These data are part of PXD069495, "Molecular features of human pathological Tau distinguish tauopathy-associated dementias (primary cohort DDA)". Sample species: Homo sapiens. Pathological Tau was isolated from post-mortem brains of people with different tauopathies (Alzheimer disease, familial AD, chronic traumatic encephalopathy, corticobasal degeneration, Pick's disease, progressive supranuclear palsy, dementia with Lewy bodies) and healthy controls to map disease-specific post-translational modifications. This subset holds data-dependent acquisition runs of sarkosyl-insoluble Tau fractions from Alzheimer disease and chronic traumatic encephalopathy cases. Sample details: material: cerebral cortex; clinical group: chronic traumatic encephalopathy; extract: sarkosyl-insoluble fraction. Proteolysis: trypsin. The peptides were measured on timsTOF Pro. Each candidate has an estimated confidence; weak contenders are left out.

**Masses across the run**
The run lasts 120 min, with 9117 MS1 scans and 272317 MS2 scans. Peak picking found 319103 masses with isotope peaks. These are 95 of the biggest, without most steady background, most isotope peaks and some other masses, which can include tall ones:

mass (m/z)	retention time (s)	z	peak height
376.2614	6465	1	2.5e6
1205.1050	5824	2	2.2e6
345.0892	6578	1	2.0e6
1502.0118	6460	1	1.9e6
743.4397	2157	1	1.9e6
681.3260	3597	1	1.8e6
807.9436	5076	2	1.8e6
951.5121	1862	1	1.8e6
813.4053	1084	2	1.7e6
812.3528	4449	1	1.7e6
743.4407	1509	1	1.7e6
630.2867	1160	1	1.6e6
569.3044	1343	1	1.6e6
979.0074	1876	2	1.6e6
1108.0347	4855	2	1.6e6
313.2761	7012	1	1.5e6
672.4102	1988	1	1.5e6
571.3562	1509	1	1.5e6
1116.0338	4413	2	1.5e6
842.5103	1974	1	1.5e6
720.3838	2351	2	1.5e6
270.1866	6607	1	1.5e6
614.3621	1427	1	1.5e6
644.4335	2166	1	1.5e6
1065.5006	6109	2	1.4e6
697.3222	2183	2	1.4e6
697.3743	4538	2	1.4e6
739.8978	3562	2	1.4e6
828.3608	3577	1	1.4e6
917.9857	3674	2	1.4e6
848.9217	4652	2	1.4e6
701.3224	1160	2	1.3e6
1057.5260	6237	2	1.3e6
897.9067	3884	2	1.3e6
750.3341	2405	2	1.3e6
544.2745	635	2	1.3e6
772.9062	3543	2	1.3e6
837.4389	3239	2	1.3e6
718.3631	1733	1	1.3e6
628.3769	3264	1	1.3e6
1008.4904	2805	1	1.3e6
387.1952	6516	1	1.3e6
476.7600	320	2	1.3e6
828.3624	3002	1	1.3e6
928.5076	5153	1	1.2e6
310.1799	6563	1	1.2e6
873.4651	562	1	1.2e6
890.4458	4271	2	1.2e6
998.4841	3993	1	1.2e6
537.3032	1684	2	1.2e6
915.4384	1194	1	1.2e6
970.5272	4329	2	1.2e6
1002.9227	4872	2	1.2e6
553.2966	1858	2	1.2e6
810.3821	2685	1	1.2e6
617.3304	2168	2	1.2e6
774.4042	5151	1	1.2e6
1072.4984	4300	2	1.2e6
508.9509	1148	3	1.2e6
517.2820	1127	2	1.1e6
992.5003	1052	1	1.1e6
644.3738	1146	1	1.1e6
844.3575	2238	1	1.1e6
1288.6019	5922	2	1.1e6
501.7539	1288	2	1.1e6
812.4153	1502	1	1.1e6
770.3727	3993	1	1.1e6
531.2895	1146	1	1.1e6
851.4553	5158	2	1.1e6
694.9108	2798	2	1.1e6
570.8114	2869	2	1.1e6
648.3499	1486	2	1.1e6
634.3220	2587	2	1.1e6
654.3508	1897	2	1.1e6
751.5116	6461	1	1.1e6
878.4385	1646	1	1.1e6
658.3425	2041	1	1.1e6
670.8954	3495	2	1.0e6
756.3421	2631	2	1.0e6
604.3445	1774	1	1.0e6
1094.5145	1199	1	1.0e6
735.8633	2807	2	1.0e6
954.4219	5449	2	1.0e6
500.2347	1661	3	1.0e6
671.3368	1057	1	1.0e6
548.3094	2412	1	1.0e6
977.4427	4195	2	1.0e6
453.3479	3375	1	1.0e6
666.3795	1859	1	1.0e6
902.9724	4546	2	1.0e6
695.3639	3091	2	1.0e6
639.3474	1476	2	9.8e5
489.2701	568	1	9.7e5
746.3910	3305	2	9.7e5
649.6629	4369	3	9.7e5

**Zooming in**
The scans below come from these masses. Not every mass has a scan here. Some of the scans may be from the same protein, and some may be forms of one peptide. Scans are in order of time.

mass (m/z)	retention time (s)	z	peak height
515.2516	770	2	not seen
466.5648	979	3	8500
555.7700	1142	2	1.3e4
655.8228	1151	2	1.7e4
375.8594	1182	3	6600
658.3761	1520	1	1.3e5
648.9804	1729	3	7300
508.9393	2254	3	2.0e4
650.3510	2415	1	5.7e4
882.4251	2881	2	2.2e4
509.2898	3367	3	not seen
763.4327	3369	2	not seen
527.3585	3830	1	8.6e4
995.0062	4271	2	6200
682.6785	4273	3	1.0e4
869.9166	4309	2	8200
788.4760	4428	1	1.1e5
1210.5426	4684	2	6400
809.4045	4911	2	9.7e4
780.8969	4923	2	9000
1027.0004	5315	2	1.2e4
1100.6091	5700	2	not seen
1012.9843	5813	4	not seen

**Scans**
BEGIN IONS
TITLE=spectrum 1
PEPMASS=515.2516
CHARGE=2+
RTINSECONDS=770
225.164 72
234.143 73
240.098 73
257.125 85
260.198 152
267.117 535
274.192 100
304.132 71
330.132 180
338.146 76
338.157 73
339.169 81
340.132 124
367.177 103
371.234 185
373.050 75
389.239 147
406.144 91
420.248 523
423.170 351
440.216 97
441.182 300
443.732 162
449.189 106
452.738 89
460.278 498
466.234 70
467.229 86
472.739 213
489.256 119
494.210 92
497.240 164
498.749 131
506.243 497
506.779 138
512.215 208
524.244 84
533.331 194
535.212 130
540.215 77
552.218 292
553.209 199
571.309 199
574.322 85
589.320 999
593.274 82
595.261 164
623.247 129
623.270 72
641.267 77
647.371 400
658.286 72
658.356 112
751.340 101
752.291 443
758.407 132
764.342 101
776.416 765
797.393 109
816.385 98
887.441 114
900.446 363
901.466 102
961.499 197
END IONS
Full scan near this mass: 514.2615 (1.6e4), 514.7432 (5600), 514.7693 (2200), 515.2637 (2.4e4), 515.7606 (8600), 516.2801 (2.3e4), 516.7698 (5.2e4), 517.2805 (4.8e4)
What it could be: not identified

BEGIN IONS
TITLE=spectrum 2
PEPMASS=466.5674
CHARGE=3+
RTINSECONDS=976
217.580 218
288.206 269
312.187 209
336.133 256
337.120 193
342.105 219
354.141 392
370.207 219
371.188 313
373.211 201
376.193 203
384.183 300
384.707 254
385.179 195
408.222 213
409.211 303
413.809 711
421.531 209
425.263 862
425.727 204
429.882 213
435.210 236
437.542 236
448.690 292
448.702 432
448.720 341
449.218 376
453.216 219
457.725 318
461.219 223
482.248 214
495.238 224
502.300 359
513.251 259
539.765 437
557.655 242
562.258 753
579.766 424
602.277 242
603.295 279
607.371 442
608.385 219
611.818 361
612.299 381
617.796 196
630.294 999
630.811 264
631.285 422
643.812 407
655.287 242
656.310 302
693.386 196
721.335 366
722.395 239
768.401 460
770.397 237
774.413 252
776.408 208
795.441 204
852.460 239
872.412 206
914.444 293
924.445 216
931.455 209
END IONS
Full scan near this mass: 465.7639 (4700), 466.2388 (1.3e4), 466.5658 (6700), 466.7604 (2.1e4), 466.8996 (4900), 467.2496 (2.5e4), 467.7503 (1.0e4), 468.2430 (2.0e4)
What it could be:
#1 HSELYHELNQK | 0.99
Source protein: Adhesion G protein-coupled receptor B2 (ADGRB2, O60241)
Labelled peaks: b5 (630.294) | b9++ (562.258) | y6 (768.401) | b7++ (448.702) | b3 (354.141) | b4-H2O (449.218) | y4 (502.300) | y7-NH3++ (457.725) | b6++ (384.183) | y7-NH3 (914.444) | y10++ (630.811) | b3-H2O (336.133) | y6++ (384.707) | y7 (931.455) | y6-NH3++ (376.193)

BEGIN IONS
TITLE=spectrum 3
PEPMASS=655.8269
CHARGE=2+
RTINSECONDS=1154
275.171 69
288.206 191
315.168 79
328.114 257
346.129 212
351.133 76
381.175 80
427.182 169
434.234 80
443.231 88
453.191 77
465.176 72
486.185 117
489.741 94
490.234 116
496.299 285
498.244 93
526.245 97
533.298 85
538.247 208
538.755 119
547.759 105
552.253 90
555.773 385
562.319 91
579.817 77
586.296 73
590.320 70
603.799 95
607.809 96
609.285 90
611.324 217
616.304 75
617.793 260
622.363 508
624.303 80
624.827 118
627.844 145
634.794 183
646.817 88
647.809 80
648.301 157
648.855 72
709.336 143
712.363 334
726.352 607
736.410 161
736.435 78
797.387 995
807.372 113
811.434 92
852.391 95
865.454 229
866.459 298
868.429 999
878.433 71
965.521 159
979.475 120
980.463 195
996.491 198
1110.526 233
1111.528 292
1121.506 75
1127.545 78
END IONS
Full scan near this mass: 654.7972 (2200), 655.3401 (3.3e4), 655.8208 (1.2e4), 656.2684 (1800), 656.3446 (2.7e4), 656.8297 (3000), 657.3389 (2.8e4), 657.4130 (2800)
What it could be:
#1 SLNQAADDHALR | 0.99
Source protein: Dual specificity calcium/calmodulin-dependent 3',5'-cyclic nucleotide phosphodiesterase 1B (PDE1B, Q01064)
Labelled peaks: y8 (868.429) | y7 (797.387) | y6 (726.352) | y10++ (555.773) | y10 isotope (1111.528) | y4 (496.299) | y10 (1110.526) | y5 (611.324) | y9 (996.491) | y2 (288.206) | y6-NH3 (709.336) | y9-NH3 (979.475) | y9-NH3++ (490.234) | y11-NH3++ (603.799) | y9-H2O++ (489.741) | b4 (443.231) | precursor-H2O++ (646.817) | b3 (315.168)

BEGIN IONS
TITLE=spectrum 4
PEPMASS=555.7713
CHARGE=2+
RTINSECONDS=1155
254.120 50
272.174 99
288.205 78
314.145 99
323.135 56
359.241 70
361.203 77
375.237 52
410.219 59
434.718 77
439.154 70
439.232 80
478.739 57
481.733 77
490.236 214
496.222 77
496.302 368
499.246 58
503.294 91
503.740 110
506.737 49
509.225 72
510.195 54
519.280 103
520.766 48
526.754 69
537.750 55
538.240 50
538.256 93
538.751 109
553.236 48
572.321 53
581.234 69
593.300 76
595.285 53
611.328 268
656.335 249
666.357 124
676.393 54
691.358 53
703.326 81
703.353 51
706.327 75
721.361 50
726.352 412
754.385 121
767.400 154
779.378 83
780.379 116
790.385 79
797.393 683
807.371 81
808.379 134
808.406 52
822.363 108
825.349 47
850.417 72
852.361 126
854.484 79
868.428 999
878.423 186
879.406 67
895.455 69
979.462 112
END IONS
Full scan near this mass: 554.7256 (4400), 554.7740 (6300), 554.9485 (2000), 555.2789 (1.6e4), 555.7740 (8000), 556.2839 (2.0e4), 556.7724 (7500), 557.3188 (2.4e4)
Compared with scan 3, the neutral mass is about 200.11 Da lighter. Recurring here: scan 3's y2, y4, y5, y6, y7 and y8.
What it could be:
#1 NQAADDHALR | 0.99
Source protein: Dual specificity calcium/calmodulin-dependent 3',5'-cyclic nucleotide phosphodiesterase 1B (PDE1B, Q01064)
Labelled peaks: y8 (868.428) | y7 (797.393) | y6 (726.352) | y4 (496.302) | y5 (611.328) | y9-NH3++ (490.236) | y9-NH3 (979.462) | b3 (314.145) | y7-H2O (779.378) | y2 (288.205) | y8++ (434.718) | y8-H2O (850.417) | y3 (359.241) | ADDH internal (439.154)

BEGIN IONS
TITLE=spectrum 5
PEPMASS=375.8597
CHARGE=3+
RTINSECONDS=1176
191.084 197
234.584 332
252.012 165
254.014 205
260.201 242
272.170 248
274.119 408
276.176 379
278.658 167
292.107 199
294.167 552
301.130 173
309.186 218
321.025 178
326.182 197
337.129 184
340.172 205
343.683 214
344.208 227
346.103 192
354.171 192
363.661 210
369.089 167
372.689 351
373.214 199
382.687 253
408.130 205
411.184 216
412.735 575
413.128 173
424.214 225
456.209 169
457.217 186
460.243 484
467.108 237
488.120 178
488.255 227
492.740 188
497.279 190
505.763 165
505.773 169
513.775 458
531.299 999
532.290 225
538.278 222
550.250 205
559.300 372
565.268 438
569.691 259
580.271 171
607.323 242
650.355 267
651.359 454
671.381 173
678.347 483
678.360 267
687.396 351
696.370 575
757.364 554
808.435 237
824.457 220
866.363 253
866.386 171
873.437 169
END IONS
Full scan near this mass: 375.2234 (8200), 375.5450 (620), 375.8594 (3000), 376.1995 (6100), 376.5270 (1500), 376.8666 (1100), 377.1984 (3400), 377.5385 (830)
What it could be:
#1 DWHRPC(+71.04)LK | 0.99
Source protein: Cysteine-rich protein 1 (CRIP1, P50238)
Labelled peaks: y4 (531.299) | y6++ (412.735) | HRPC(+71.04) internal (565.268) | a2 (274.119) | y5 (687.396) | b6 (866.363) | y2 (260.201) | y5++ (344.208) | y6 (824.457) | a3 (411.184) | y7++ (505.773)

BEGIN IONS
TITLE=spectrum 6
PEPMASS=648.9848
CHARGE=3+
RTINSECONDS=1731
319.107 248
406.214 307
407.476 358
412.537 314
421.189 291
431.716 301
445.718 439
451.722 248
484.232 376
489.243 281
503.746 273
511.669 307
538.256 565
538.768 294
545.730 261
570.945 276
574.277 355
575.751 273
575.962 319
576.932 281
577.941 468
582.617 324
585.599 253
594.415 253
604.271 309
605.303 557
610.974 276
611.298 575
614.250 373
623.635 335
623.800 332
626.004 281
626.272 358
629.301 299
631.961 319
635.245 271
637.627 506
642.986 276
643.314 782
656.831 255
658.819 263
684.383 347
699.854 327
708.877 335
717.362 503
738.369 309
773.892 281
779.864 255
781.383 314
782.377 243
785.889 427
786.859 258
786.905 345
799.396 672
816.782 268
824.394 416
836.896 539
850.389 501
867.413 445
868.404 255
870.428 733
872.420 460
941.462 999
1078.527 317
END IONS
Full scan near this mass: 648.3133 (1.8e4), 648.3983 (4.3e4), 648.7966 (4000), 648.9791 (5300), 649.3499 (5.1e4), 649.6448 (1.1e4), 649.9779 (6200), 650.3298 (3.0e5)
What it could be:
#1 NPYHNQIHAADVTQTVH | 0.90
Source protein: Dual specificity calcium/calmodulin-dependent 3',5'-cyclic nucleotide phosphodiesterase 1B (PDE1B, Q01064)
Labelled peaks: y9 (941.462) | precursor-NH3+++ (643.314) | y8 (870.428) | y7 (799.396) | b9++ (538.256) | b15-H2O++ (836.896) | y13++ (717.362) | b7-NH3 (850.389) | b7 (867.413) | y14++ (785.889) | b5 (626.272) | y10 (1078.527) | y7-H2O (781.383) | precursor-H2O+++ (642.986) | b14-NH3++ (786.859) | y7-NH3 (782.377)

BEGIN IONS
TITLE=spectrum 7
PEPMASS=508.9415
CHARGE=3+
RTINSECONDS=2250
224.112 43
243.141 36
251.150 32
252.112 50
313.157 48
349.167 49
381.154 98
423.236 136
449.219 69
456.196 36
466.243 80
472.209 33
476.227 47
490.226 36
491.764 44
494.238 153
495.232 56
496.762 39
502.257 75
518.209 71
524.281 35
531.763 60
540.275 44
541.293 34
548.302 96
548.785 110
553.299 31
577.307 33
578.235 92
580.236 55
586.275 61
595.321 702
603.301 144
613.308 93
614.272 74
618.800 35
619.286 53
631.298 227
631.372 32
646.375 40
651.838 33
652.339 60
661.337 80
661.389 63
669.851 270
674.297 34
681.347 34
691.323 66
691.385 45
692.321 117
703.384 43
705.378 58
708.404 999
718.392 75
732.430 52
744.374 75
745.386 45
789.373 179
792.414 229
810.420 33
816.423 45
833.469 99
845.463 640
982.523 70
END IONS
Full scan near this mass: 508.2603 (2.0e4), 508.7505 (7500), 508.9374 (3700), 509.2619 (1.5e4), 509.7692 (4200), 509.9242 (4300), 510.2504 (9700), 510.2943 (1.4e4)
What it could be:
#1 SVLENHHISSVFR | 0.99
Source protein: Dual specificity calcium/calmodulin-dependent 3',5'-cyclic nucleotide phosphodiesterase 1B (PDE1B, Q01064)
Labelled peaks: y6 (708.404) | y5 (595.321) | y7 (845.463) | y11++ (669.851) | LENH internal (494.238) | y7++ (423.236) | y9++ (548.785) | ENH internal (381.154) | y10++ (613.308) | y11-NH3++ (661.337) | ENHH internal (518.209) | y8 (982.523) | y6-NH3 (691.385) | y9-NH3++ (540.275) | y8++ (491.764) | y5-H2O (577.307) | HI internal (251.150)

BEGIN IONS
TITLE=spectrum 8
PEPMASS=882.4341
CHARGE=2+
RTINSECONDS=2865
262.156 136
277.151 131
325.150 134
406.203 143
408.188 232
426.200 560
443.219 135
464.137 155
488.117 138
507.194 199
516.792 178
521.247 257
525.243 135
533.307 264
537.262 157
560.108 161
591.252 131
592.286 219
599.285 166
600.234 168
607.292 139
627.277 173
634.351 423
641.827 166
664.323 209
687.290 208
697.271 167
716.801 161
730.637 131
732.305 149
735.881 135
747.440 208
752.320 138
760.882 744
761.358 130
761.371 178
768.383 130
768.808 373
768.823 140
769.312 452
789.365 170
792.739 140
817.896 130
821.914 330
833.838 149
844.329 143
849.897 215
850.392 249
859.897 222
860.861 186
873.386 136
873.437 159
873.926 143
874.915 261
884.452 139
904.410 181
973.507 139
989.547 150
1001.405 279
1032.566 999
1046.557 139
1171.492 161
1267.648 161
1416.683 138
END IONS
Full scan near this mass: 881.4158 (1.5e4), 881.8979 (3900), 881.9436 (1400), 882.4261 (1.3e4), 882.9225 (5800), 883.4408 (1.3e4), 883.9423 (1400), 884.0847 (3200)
What it could be:
#1 EVNTC(+71.04)NPSTITGTLSR | 0.90
Source protein: Adhesion G protein-coupled receptor B2 (ADGRB2, O60241)
Labelled peaks: y10 (1032.566) | b4-H2O (426.200) | y6 (634.351) | y5 (533.307) | y7 (747.440) | y10++ (516.792) | b5-H2O (600.234) | precursor-H2O++ (873.437) | b6 (732.305) | precursor-NH3++ (873.926) | y2 (262.156) | b3-H2O (325.150) | y14++ (768.383) | y15++ (817.896)

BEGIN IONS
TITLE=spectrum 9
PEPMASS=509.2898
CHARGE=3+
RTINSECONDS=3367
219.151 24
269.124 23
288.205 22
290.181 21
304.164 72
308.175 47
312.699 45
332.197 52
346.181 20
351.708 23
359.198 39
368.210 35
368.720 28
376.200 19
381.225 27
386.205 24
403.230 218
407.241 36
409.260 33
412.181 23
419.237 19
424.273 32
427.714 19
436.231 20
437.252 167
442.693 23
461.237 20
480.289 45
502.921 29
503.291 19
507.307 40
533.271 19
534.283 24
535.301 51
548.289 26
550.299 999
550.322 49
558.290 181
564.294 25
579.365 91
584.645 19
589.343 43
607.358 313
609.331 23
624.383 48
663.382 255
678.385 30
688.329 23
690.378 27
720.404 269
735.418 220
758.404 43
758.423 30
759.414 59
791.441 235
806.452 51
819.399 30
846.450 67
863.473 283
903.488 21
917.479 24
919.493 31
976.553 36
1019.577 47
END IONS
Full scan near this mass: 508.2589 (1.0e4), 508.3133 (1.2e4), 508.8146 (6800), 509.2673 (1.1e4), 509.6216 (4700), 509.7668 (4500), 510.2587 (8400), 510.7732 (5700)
What it could be:
#1 SIVHAVQAGIFVER | 0.99
Source protein: Dual specificity calcium/calmodulin-dependent 3',5'-cyclic nucleotide phosphodiesterase 1B (PDE1B, Q01064) (or a close relative)
Labelled peaks: y4 (550.299) | b6 (607.358) | b9 (863.473) | y6 (720.404) | y5 (663.382) | y7 (791.441) | b7 (735.418) | y3 (403.230) | b4 (437.252) | a6 (579.365) | y2 (304.164) | b9-NH3 (846.450) | y5++ (332.197) | b8 (806.452) | b6-H2O (589.343) | VHAV internal (407.241) | b10 (976.553) | b7++ (368.210) | y8 (919.493) | y3-NH3 (386.205) | HAVQ internal (436.231) | b4-H2O (419.237) | y4-NH3 (533.271)

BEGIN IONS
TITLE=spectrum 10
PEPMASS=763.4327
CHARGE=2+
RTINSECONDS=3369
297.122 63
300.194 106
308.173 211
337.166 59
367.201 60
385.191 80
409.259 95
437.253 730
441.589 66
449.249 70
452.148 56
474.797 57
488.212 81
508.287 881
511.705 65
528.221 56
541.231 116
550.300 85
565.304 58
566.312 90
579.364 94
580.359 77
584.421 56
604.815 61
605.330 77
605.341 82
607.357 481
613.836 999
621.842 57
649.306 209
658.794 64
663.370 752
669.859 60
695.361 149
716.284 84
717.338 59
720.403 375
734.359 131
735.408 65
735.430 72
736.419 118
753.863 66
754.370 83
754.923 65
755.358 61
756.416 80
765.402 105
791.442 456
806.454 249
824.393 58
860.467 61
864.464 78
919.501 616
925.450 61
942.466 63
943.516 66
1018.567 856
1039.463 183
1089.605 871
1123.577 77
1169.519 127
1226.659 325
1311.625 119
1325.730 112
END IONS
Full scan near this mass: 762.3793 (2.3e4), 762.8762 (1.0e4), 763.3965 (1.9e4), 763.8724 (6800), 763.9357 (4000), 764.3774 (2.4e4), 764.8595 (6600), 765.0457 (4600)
Same neutral mass as scan 9, in a different charge state and at about the same time. The peaks in common include scan 9's b4, b6, b7, b8, y4, y6, y7 and y8.
What it could be:
#1 SIVHAVQAGIFVER | 0.99
Source protein: Dual specificity calcium/calmodulin-dependent 3',5'-cyclic nucleotide phosphodiesterase 1B (PDE1B, Q01064) (or a close relative)
Labelled peaks: y11++ (613.836) | b5 (508.287) | y10 (1089.605) | y9 (1018.567) | b4 (437.253) | y8 (919.501) | b6 (607.357) | y7 (791.442) | y6 (720.403) | y11 (1226.659) | b8 (806.454) | VHA internal (308.173) | y12 (1325.730) | b3 (300.194) | a4 (409.259) | a6 (579.364) | y4 (550.300) | y11-NH3++ (605.330) | b7 (735.408) | precursor-NH3++ (754.923)

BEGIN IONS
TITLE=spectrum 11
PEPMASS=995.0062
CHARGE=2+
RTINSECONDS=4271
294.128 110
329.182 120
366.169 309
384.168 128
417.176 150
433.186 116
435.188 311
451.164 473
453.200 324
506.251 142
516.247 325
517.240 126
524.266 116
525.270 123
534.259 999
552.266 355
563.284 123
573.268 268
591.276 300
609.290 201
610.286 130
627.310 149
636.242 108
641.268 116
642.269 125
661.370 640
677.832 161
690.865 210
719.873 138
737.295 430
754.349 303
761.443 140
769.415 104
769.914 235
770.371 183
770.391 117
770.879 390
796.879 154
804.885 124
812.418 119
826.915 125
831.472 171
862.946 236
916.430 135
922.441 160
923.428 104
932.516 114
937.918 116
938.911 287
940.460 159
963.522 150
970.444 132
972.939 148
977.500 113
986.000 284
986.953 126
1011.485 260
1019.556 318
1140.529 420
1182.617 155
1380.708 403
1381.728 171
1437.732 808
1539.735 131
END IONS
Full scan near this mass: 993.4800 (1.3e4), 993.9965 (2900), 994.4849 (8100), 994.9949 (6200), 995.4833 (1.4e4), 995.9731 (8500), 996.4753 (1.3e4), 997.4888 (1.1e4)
What it could be:
#1 TYTSVGPTYSTAVLNC(+71.04)LK | 0.99
Source protein: Dual specificity calcium/calmodulin-dependent 3',5'-cyclic nucleotide phosphodiesterase 1B (PDE1B, Q01064)
Labelled peaks: b5-H2O (534.259) | y13 (1437.732) | y5 (661.370) | b11-H2O (1140.529) | y12 (1380.708) | b5 (552.266) | b4 (453.200) | y9 (1019.556) | b4-H2O (435.188) | b3 (366.169) | b6-H2O (591.276) | precursor-H2O++ (986.000) | y16++ (862.946) | y12++ (690.865) | b6 (609.290) | y7 (831.472) | y10 (1182.617) | b9 (970.444) | y15++ (812.418) | y8 (932.516)

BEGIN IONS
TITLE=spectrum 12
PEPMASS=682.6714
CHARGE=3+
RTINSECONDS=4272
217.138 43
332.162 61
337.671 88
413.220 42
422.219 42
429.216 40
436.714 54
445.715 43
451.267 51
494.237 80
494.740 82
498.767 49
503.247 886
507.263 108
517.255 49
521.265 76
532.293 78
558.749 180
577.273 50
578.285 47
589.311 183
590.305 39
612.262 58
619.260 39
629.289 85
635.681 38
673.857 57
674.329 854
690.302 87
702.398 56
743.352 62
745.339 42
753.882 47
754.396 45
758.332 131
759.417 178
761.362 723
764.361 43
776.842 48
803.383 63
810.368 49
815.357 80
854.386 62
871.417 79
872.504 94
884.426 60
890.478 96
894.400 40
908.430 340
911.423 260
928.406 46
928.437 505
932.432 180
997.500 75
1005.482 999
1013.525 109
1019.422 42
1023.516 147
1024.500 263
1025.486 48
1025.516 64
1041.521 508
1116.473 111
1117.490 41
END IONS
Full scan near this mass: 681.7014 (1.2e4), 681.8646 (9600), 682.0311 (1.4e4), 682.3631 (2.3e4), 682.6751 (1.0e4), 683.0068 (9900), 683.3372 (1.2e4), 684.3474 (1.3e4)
What it could be:
#1 QGDKEAELGLPFSPLC(+71.04)DR | 0.99
Source protein: Dual specificity calcium/calmodulin-dependent 3',5'-cyclic nucleotide phosphodiesterase 1B (PDE1B, Q01064) (or a close relative)
Labelled peaks: y8 (1005.482) | y8++ (503.247) | y5 (674.329) | y6 (761.362) | b10 (1041.521) | b9 (928.437) | y7 (908.430) | b10-NH3 (1024.500) | b10-H2O (1023.516) | b7 (758.332) | a10 (1013.525) | y5++ (337.671) | b6 (629.289) | y8-H2O++ isotope (494.740) | y8-H2O++ (494.237) | b8 (871.417) | b10++ (521.265) | b8-NH3 (854.386) | y6-H2O (743.352) | PFS internal (332.162) | b6-NH3 (612.262) | y4 (577.273) | y7-H2O++ (445.715) | PFSP internal (429.216)

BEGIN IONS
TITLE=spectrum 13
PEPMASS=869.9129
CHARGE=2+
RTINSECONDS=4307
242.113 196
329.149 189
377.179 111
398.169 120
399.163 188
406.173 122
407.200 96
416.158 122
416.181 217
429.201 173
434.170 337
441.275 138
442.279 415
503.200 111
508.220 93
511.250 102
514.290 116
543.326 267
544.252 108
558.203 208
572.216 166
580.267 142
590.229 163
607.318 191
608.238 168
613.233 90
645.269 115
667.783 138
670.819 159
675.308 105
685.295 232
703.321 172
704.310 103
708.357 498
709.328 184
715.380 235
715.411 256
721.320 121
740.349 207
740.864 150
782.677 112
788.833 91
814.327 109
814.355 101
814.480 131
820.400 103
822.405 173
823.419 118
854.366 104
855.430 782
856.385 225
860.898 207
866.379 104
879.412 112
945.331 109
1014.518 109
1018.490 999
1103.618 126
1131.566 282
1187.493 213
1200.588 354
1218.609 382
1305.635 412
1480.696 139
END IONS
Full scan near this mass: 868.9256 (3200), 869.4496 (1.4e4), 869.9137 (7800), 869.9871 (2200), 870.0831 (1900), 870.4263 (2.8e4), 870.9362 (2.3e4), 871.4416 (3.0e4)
What it could be:
#1 AAGSM(+15.99)SSLERERSGER | 0.90
Source protein: Roundabout homolog 3 (ROBO3, Q96MS0)
Labelled peaks: y8 (1018.490) | y11 (1305.635) | y10 (1218.609) | y10-H2O (1200.588) | b5 (434.170) | y9 (1131.566) | precursor-H2O++ (860.898) | b14-H2O++ (709.328) | b8-H2O (703.321) | b7 (608.238) | b7-H2O (590.229) | a5 (406.173) | b5-H2O (416.158) | b8 (721.320) | b6-H2O (503.200)

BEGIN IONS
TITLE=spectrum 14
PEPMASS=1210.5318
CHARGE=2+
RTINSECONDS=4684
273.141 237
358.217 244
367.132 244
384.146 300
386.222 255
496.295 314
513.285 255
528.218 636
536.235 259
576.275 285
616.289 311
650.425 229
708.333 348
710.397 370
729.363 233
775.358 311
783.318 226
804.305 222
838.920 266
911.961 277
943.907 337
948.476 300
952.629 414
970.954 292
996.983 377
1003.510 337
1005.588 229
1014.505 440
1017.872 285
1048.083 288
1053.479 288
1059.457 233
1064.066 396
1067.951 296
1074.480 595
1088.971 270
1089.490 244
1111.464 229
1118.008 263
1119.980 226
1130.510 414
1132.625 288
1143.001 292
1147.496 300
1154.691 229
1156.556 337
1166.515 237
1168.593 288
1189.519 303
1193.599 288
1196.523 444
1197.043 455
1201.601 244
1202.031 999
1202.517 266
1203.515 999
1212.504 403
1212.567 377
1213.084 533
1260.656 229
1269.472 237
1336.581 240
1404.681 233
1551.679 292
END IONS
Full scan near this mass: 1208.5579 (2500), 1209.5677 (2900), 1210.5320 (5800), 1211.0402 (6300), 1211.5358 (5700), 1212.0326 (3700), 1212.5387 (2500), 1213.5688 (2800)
What it could be: unassigned

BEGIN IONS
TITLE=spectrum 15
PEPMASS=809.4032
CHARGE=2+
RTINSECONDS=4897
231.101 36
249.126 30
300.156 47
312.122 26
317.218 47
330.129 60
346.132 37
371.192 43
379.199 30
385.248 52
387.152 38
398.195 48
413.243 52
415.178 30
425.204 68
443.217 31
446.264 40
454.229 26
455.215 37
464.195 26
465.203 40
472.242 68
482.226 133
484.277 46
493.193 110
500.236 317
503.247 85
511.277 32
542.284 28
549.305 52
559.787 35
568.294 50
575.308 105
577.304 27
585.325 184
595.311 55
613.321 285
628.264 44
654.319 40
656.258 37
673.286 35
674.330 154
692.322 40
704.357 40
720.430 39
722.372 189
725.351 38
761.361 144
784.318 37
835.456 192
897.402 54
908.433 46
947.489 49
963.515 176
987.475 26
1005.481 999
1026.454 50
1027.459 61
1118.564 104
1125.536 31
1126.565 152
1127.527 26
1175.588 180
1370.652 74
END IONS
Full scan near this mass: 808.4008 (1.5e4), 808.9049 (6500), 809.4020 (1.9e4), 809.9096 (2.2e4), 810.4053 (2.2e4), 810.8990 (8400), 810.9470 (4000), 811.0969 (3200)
Compared with scan 12, this peptide measures about 428.20 Da lighter. The peaks in common include scan 12's y5, y6, y7, y8 and y8++. Moved by the same mass: scan 12's b7 to 330.129 (b3 here), b8 to 443.217 (b4 here), b9 to 500.236 (b5 here), b10 to 613.321 (b6 here).
What it could be:
#1 EAELGLPFSPLC(+71.04)DR | 0.99
Source protein: Dual specificity calcium/calmodulin-dependent 3',5'-cyclic nucleotide phosphodiesterase 1B (PDE1B, Q01064) (or a close relative)
Labelled peaks: y8 (1005.481) | b5 (500.236) | b6 (613.321) | a6 (585.325) | y10 (1175.588) | y5 (674.330) | y6 (761.361) | b5-H2O (482.226) | y9 (1118.564) | y8++ (503.247) | b4-H2O (425.204) | a5 (472.242) | b3 (330.129) | b6-H2O (595.311) | ELG internal (300.156) | y7 (908.433) | AELG internal (371.192) | y9++ (559.787) | b4 (443.217) | y3 (464.195) | y8-H2O (987.475) | b3-H2O (312.122)
Another precursor seems to contribute: FTDEYQLFEELGK (2+, m/z 809.89): y3 (317.218) | y4 (446.264) | b4 (493.193) | y5 (575.308) | b5 (656.258) | y6 (722.372) | b6 (784.318) | y7 (835.456) | b7 (897.402) | y8 (963.515) | y11 (1370.652)

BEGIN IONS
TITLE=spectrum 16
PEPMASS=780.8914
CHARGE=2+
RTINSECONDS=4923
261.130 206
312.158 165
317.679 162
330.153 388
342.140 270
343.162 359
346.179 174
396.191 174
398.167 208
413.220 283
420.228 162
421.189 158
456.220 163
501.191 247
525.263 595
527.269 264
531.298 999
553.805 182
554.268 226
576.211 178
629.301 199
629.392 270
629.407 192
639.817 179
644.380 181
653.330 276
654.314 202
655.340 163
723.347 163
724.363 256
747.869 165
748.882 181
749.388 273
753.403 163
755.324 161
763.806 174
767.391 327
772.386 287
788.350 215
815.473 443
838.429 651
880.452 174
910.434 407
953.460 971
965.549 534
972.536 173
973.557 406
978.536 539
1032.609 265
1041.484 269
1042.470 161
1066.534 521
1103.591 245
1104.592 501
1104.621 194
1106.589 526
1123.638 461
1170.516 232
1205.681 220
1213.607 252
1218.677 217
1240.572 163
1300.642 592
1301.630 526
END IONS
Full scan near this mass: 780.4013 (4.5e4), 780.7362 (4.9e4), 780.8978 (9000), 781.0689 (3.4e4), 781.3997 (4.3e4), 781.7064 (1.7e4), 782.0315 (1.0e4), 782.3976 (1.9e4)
What it could be:
#1 LM(+15.99)SFLDALETGYGK | 0.99
Source protein: Dual specificity calcium/calmodulin-dependent 3',5'-cyclic nucleotide phosphodiesterase 1B (PDE1B, Q01064)
Labelled peaks: y9 (953.460) | y8 (838.429) | y5 (525.263) | y12 (1300.642) | y10 (1066.534) | b3-H2O (330.153) | y7 (767.391) | precursor-NH3++ (772.386) | y7-H2O (749.388) | y11 (1213.607) | b2 (261.130) | y6 (654.314) | precursor-CH4SO++ (748.882) | b6 (723.347)

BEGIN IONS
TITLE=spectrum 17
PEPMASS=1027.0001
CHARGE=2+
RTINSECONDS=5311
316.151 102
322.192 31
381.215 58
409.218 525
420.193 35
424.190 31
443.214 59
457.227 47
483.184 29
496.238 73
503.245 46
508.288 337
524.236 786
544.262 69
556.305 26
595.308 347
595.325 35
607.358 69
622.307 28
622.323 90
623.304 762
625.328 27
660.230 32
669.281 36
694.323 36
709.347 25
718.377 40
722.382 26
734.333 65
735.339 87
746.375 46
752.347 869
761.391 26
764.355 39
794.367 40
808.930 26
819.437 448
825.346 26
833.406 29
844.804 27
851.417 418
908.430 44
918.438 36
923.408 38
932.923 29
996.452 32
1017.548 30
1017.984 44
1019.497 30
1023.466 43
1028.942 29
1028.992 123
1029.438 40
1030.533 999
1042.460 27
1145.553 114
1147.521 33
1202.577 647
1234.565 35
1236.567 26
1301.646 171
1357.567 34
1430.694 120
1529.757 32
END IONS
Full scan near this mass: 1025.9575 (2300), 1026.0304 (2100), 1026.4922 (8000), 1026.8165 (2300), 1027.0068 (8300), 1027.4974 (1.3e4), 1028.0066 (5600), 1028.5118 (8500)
What it could be:
#1 (-17.03)-QPSLDVEVGDPNPDVVSFR | 0.99
Source protein: Dual specificity calcium/calmodulin-dependent 3',5'-cyclic nucleotide phosphodiesterase 1B (PDE1B, Q01064)
Labelled peaks: y9 (1030.533) | b7 (752.347) | b5 (524.236) | b6 (623.304) | y11 (1202.577) | y3 (409.218) | y7 (819.437) | b8 (851.417) | a6 (595.308) | y4 (508.288) | y12 (1301.646) | y13 (1430.694) | y10 (1145.553) | SLD internal (316.151) | PNPDVV internal (622.323) | a5 (496.238) | y5 (607.358) | b7-H2O (734.333) | DVEV internal (443.214) | LDVE internal (457.227) | b9 (908.430) | precursor-H2O++ (1017.984) | b10 (1023.466) | b12 (1234.565) | y14 (1529.757) | y2 (322.192) | b8-H2O (833.406) | y6 (722.382)

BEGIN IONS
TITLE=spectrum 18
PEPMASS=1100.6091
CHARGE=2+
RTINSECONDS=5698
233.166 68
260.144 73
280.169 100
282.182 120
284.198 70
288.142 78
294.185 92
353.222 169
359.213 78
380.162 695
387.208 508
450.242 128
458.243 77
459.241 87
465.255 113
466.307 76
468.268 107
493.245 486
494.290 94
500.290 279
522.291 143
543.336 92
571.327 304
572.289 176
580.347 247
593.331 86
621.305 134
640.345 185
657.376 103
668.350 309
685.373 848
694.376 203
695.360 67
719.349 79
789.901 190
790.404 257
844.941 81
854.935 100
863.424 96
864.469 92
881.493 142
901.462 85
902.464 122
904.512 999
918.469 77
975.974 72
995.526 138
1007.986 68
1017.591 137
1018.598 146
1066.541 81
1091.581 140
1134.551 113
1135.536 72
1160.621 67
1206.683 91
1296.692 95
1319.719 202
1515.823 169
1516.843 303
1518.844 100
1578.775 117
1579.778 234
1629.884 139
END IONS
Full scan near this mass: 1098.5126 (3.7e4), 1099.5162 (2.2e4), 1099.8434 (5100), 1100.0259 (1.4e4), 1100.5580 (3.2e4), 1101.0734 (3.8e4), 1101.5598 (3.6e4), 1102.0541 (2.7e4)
What it could be: unknown

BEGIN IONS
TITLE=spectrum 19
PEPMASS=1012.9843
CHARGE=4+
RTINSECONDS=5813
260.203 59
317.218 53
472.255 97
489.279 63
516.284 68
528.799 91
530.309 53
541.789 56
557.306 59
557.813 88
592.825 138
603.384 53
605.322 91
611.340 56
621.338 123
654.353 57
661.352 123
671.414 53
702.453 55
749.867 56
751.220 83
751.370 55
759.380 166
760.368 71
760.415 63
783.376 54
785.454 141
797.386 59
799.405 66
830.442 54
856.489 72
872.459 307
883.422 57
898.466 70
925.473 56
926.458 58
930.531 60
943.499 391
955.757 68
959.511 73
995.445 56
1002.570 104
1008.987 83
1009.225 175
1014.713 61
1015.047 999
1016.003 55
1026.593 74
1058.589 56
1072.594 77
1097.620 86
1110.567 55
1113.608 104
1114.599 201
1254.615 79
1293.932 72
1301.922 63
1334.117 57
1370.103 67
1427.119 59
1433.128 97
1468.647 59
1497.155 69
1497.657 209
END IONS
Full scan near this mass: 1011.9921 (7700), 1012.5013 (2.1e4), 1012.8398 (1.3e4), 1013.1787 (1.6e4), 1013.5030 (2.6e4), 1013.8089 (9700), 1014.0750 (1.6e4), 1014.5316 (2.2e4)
What it could be:
#1 VGDQELPDQDEMDLSDWLVTPQESHKLRKPENGSR | 0.60
Source protein: Nuclear receptor coactivator 4 (NCOA4, Q13772), if the peptide is right
Labelled peaks: y8 (943.499) | b26++ isotope (1497.657) | b25++ (1433.128) | y8++ (472.255) | y9++ (528.799) | b26++ (1497.155) | y13-H2O++ (760.415)

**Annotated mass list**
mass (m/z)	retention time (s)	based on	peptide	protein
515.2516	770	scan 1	not assigned	-
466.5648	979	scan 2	HSELYHELNQK	ADGRB2
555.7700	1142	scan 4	NQAADDHALR	PDE1B
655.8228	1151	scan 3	SLNQAADDHALR	PDE1B
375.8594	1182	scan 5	DWHRPC(+71.04)LK	CRIP1
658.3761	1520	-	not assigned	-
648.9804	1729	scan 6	NPYHNQIHAADVTQTVH	PDE1B
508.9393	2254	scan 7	SVLENHHISSVFR	PDE1B
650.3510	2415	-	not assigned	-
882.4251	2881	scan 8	EVNTC(+71.04)NPSTITGTLSR	ADGRB2
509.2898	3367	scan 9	SIVHAVQAGIFVER	PDE1B (or a close relative)
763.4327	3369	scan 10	SIVHAVQAGIFVER	PDE1B (or a close relative)
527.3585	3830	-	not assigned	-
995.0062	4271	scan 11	TYTSVGPTYSTAVLNC(+71.04)LK	PDE1B
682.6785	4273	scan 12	QGDKEAELGLPFSPLC(+71.04)DR	PDE1B (or a close relative)
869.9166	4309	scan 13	AAGSM(+15.99)SSLERERSGER	ROBO3
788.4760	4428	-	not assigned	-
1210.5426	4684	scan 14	not assigned	-
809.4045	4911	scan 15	EAELGLPFSPLC(+71.04)DR	PDE1B (or a close relative)
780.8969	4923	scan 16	LM(+15.99)SFLDALETGYGK	PDE1B
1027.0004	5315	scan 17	(-17.03)-QPSLDVEVGDPNPDVVSFR	PDE1B
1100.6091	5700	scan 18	not assigned	-
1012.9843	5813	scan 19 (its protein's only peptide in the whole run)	VGDQELPDQDEMDLSDWLVTPQESHKLRKPENGSR (uncertain)	NCOA4, if the peptide is right (rests on one peptide)

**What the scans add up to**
- Scans 2 and 8: 2 peptides of Adhesion G protein-coupled receptor B2 (ADGRB2, O60241). These scans cover residues 1258-1273 and 1481-1491 of its 1585 residues.
- Scans 3, 4, 6, 7, 9, 10, 11, 12, 15, 16 and 17: 10 peptides of Dual specificity calcium/calmodulin-dependent 3',5'-cyclic nucleotide phosphodiesterase 1B (PDE1B, Q01064). These scans cover residues 124-137, 142-159, 170-181, 204-217, 220-236, 290-302, 395-412 and 464-482 of its 536 residues. 3 of the peptides could also come from a close relative.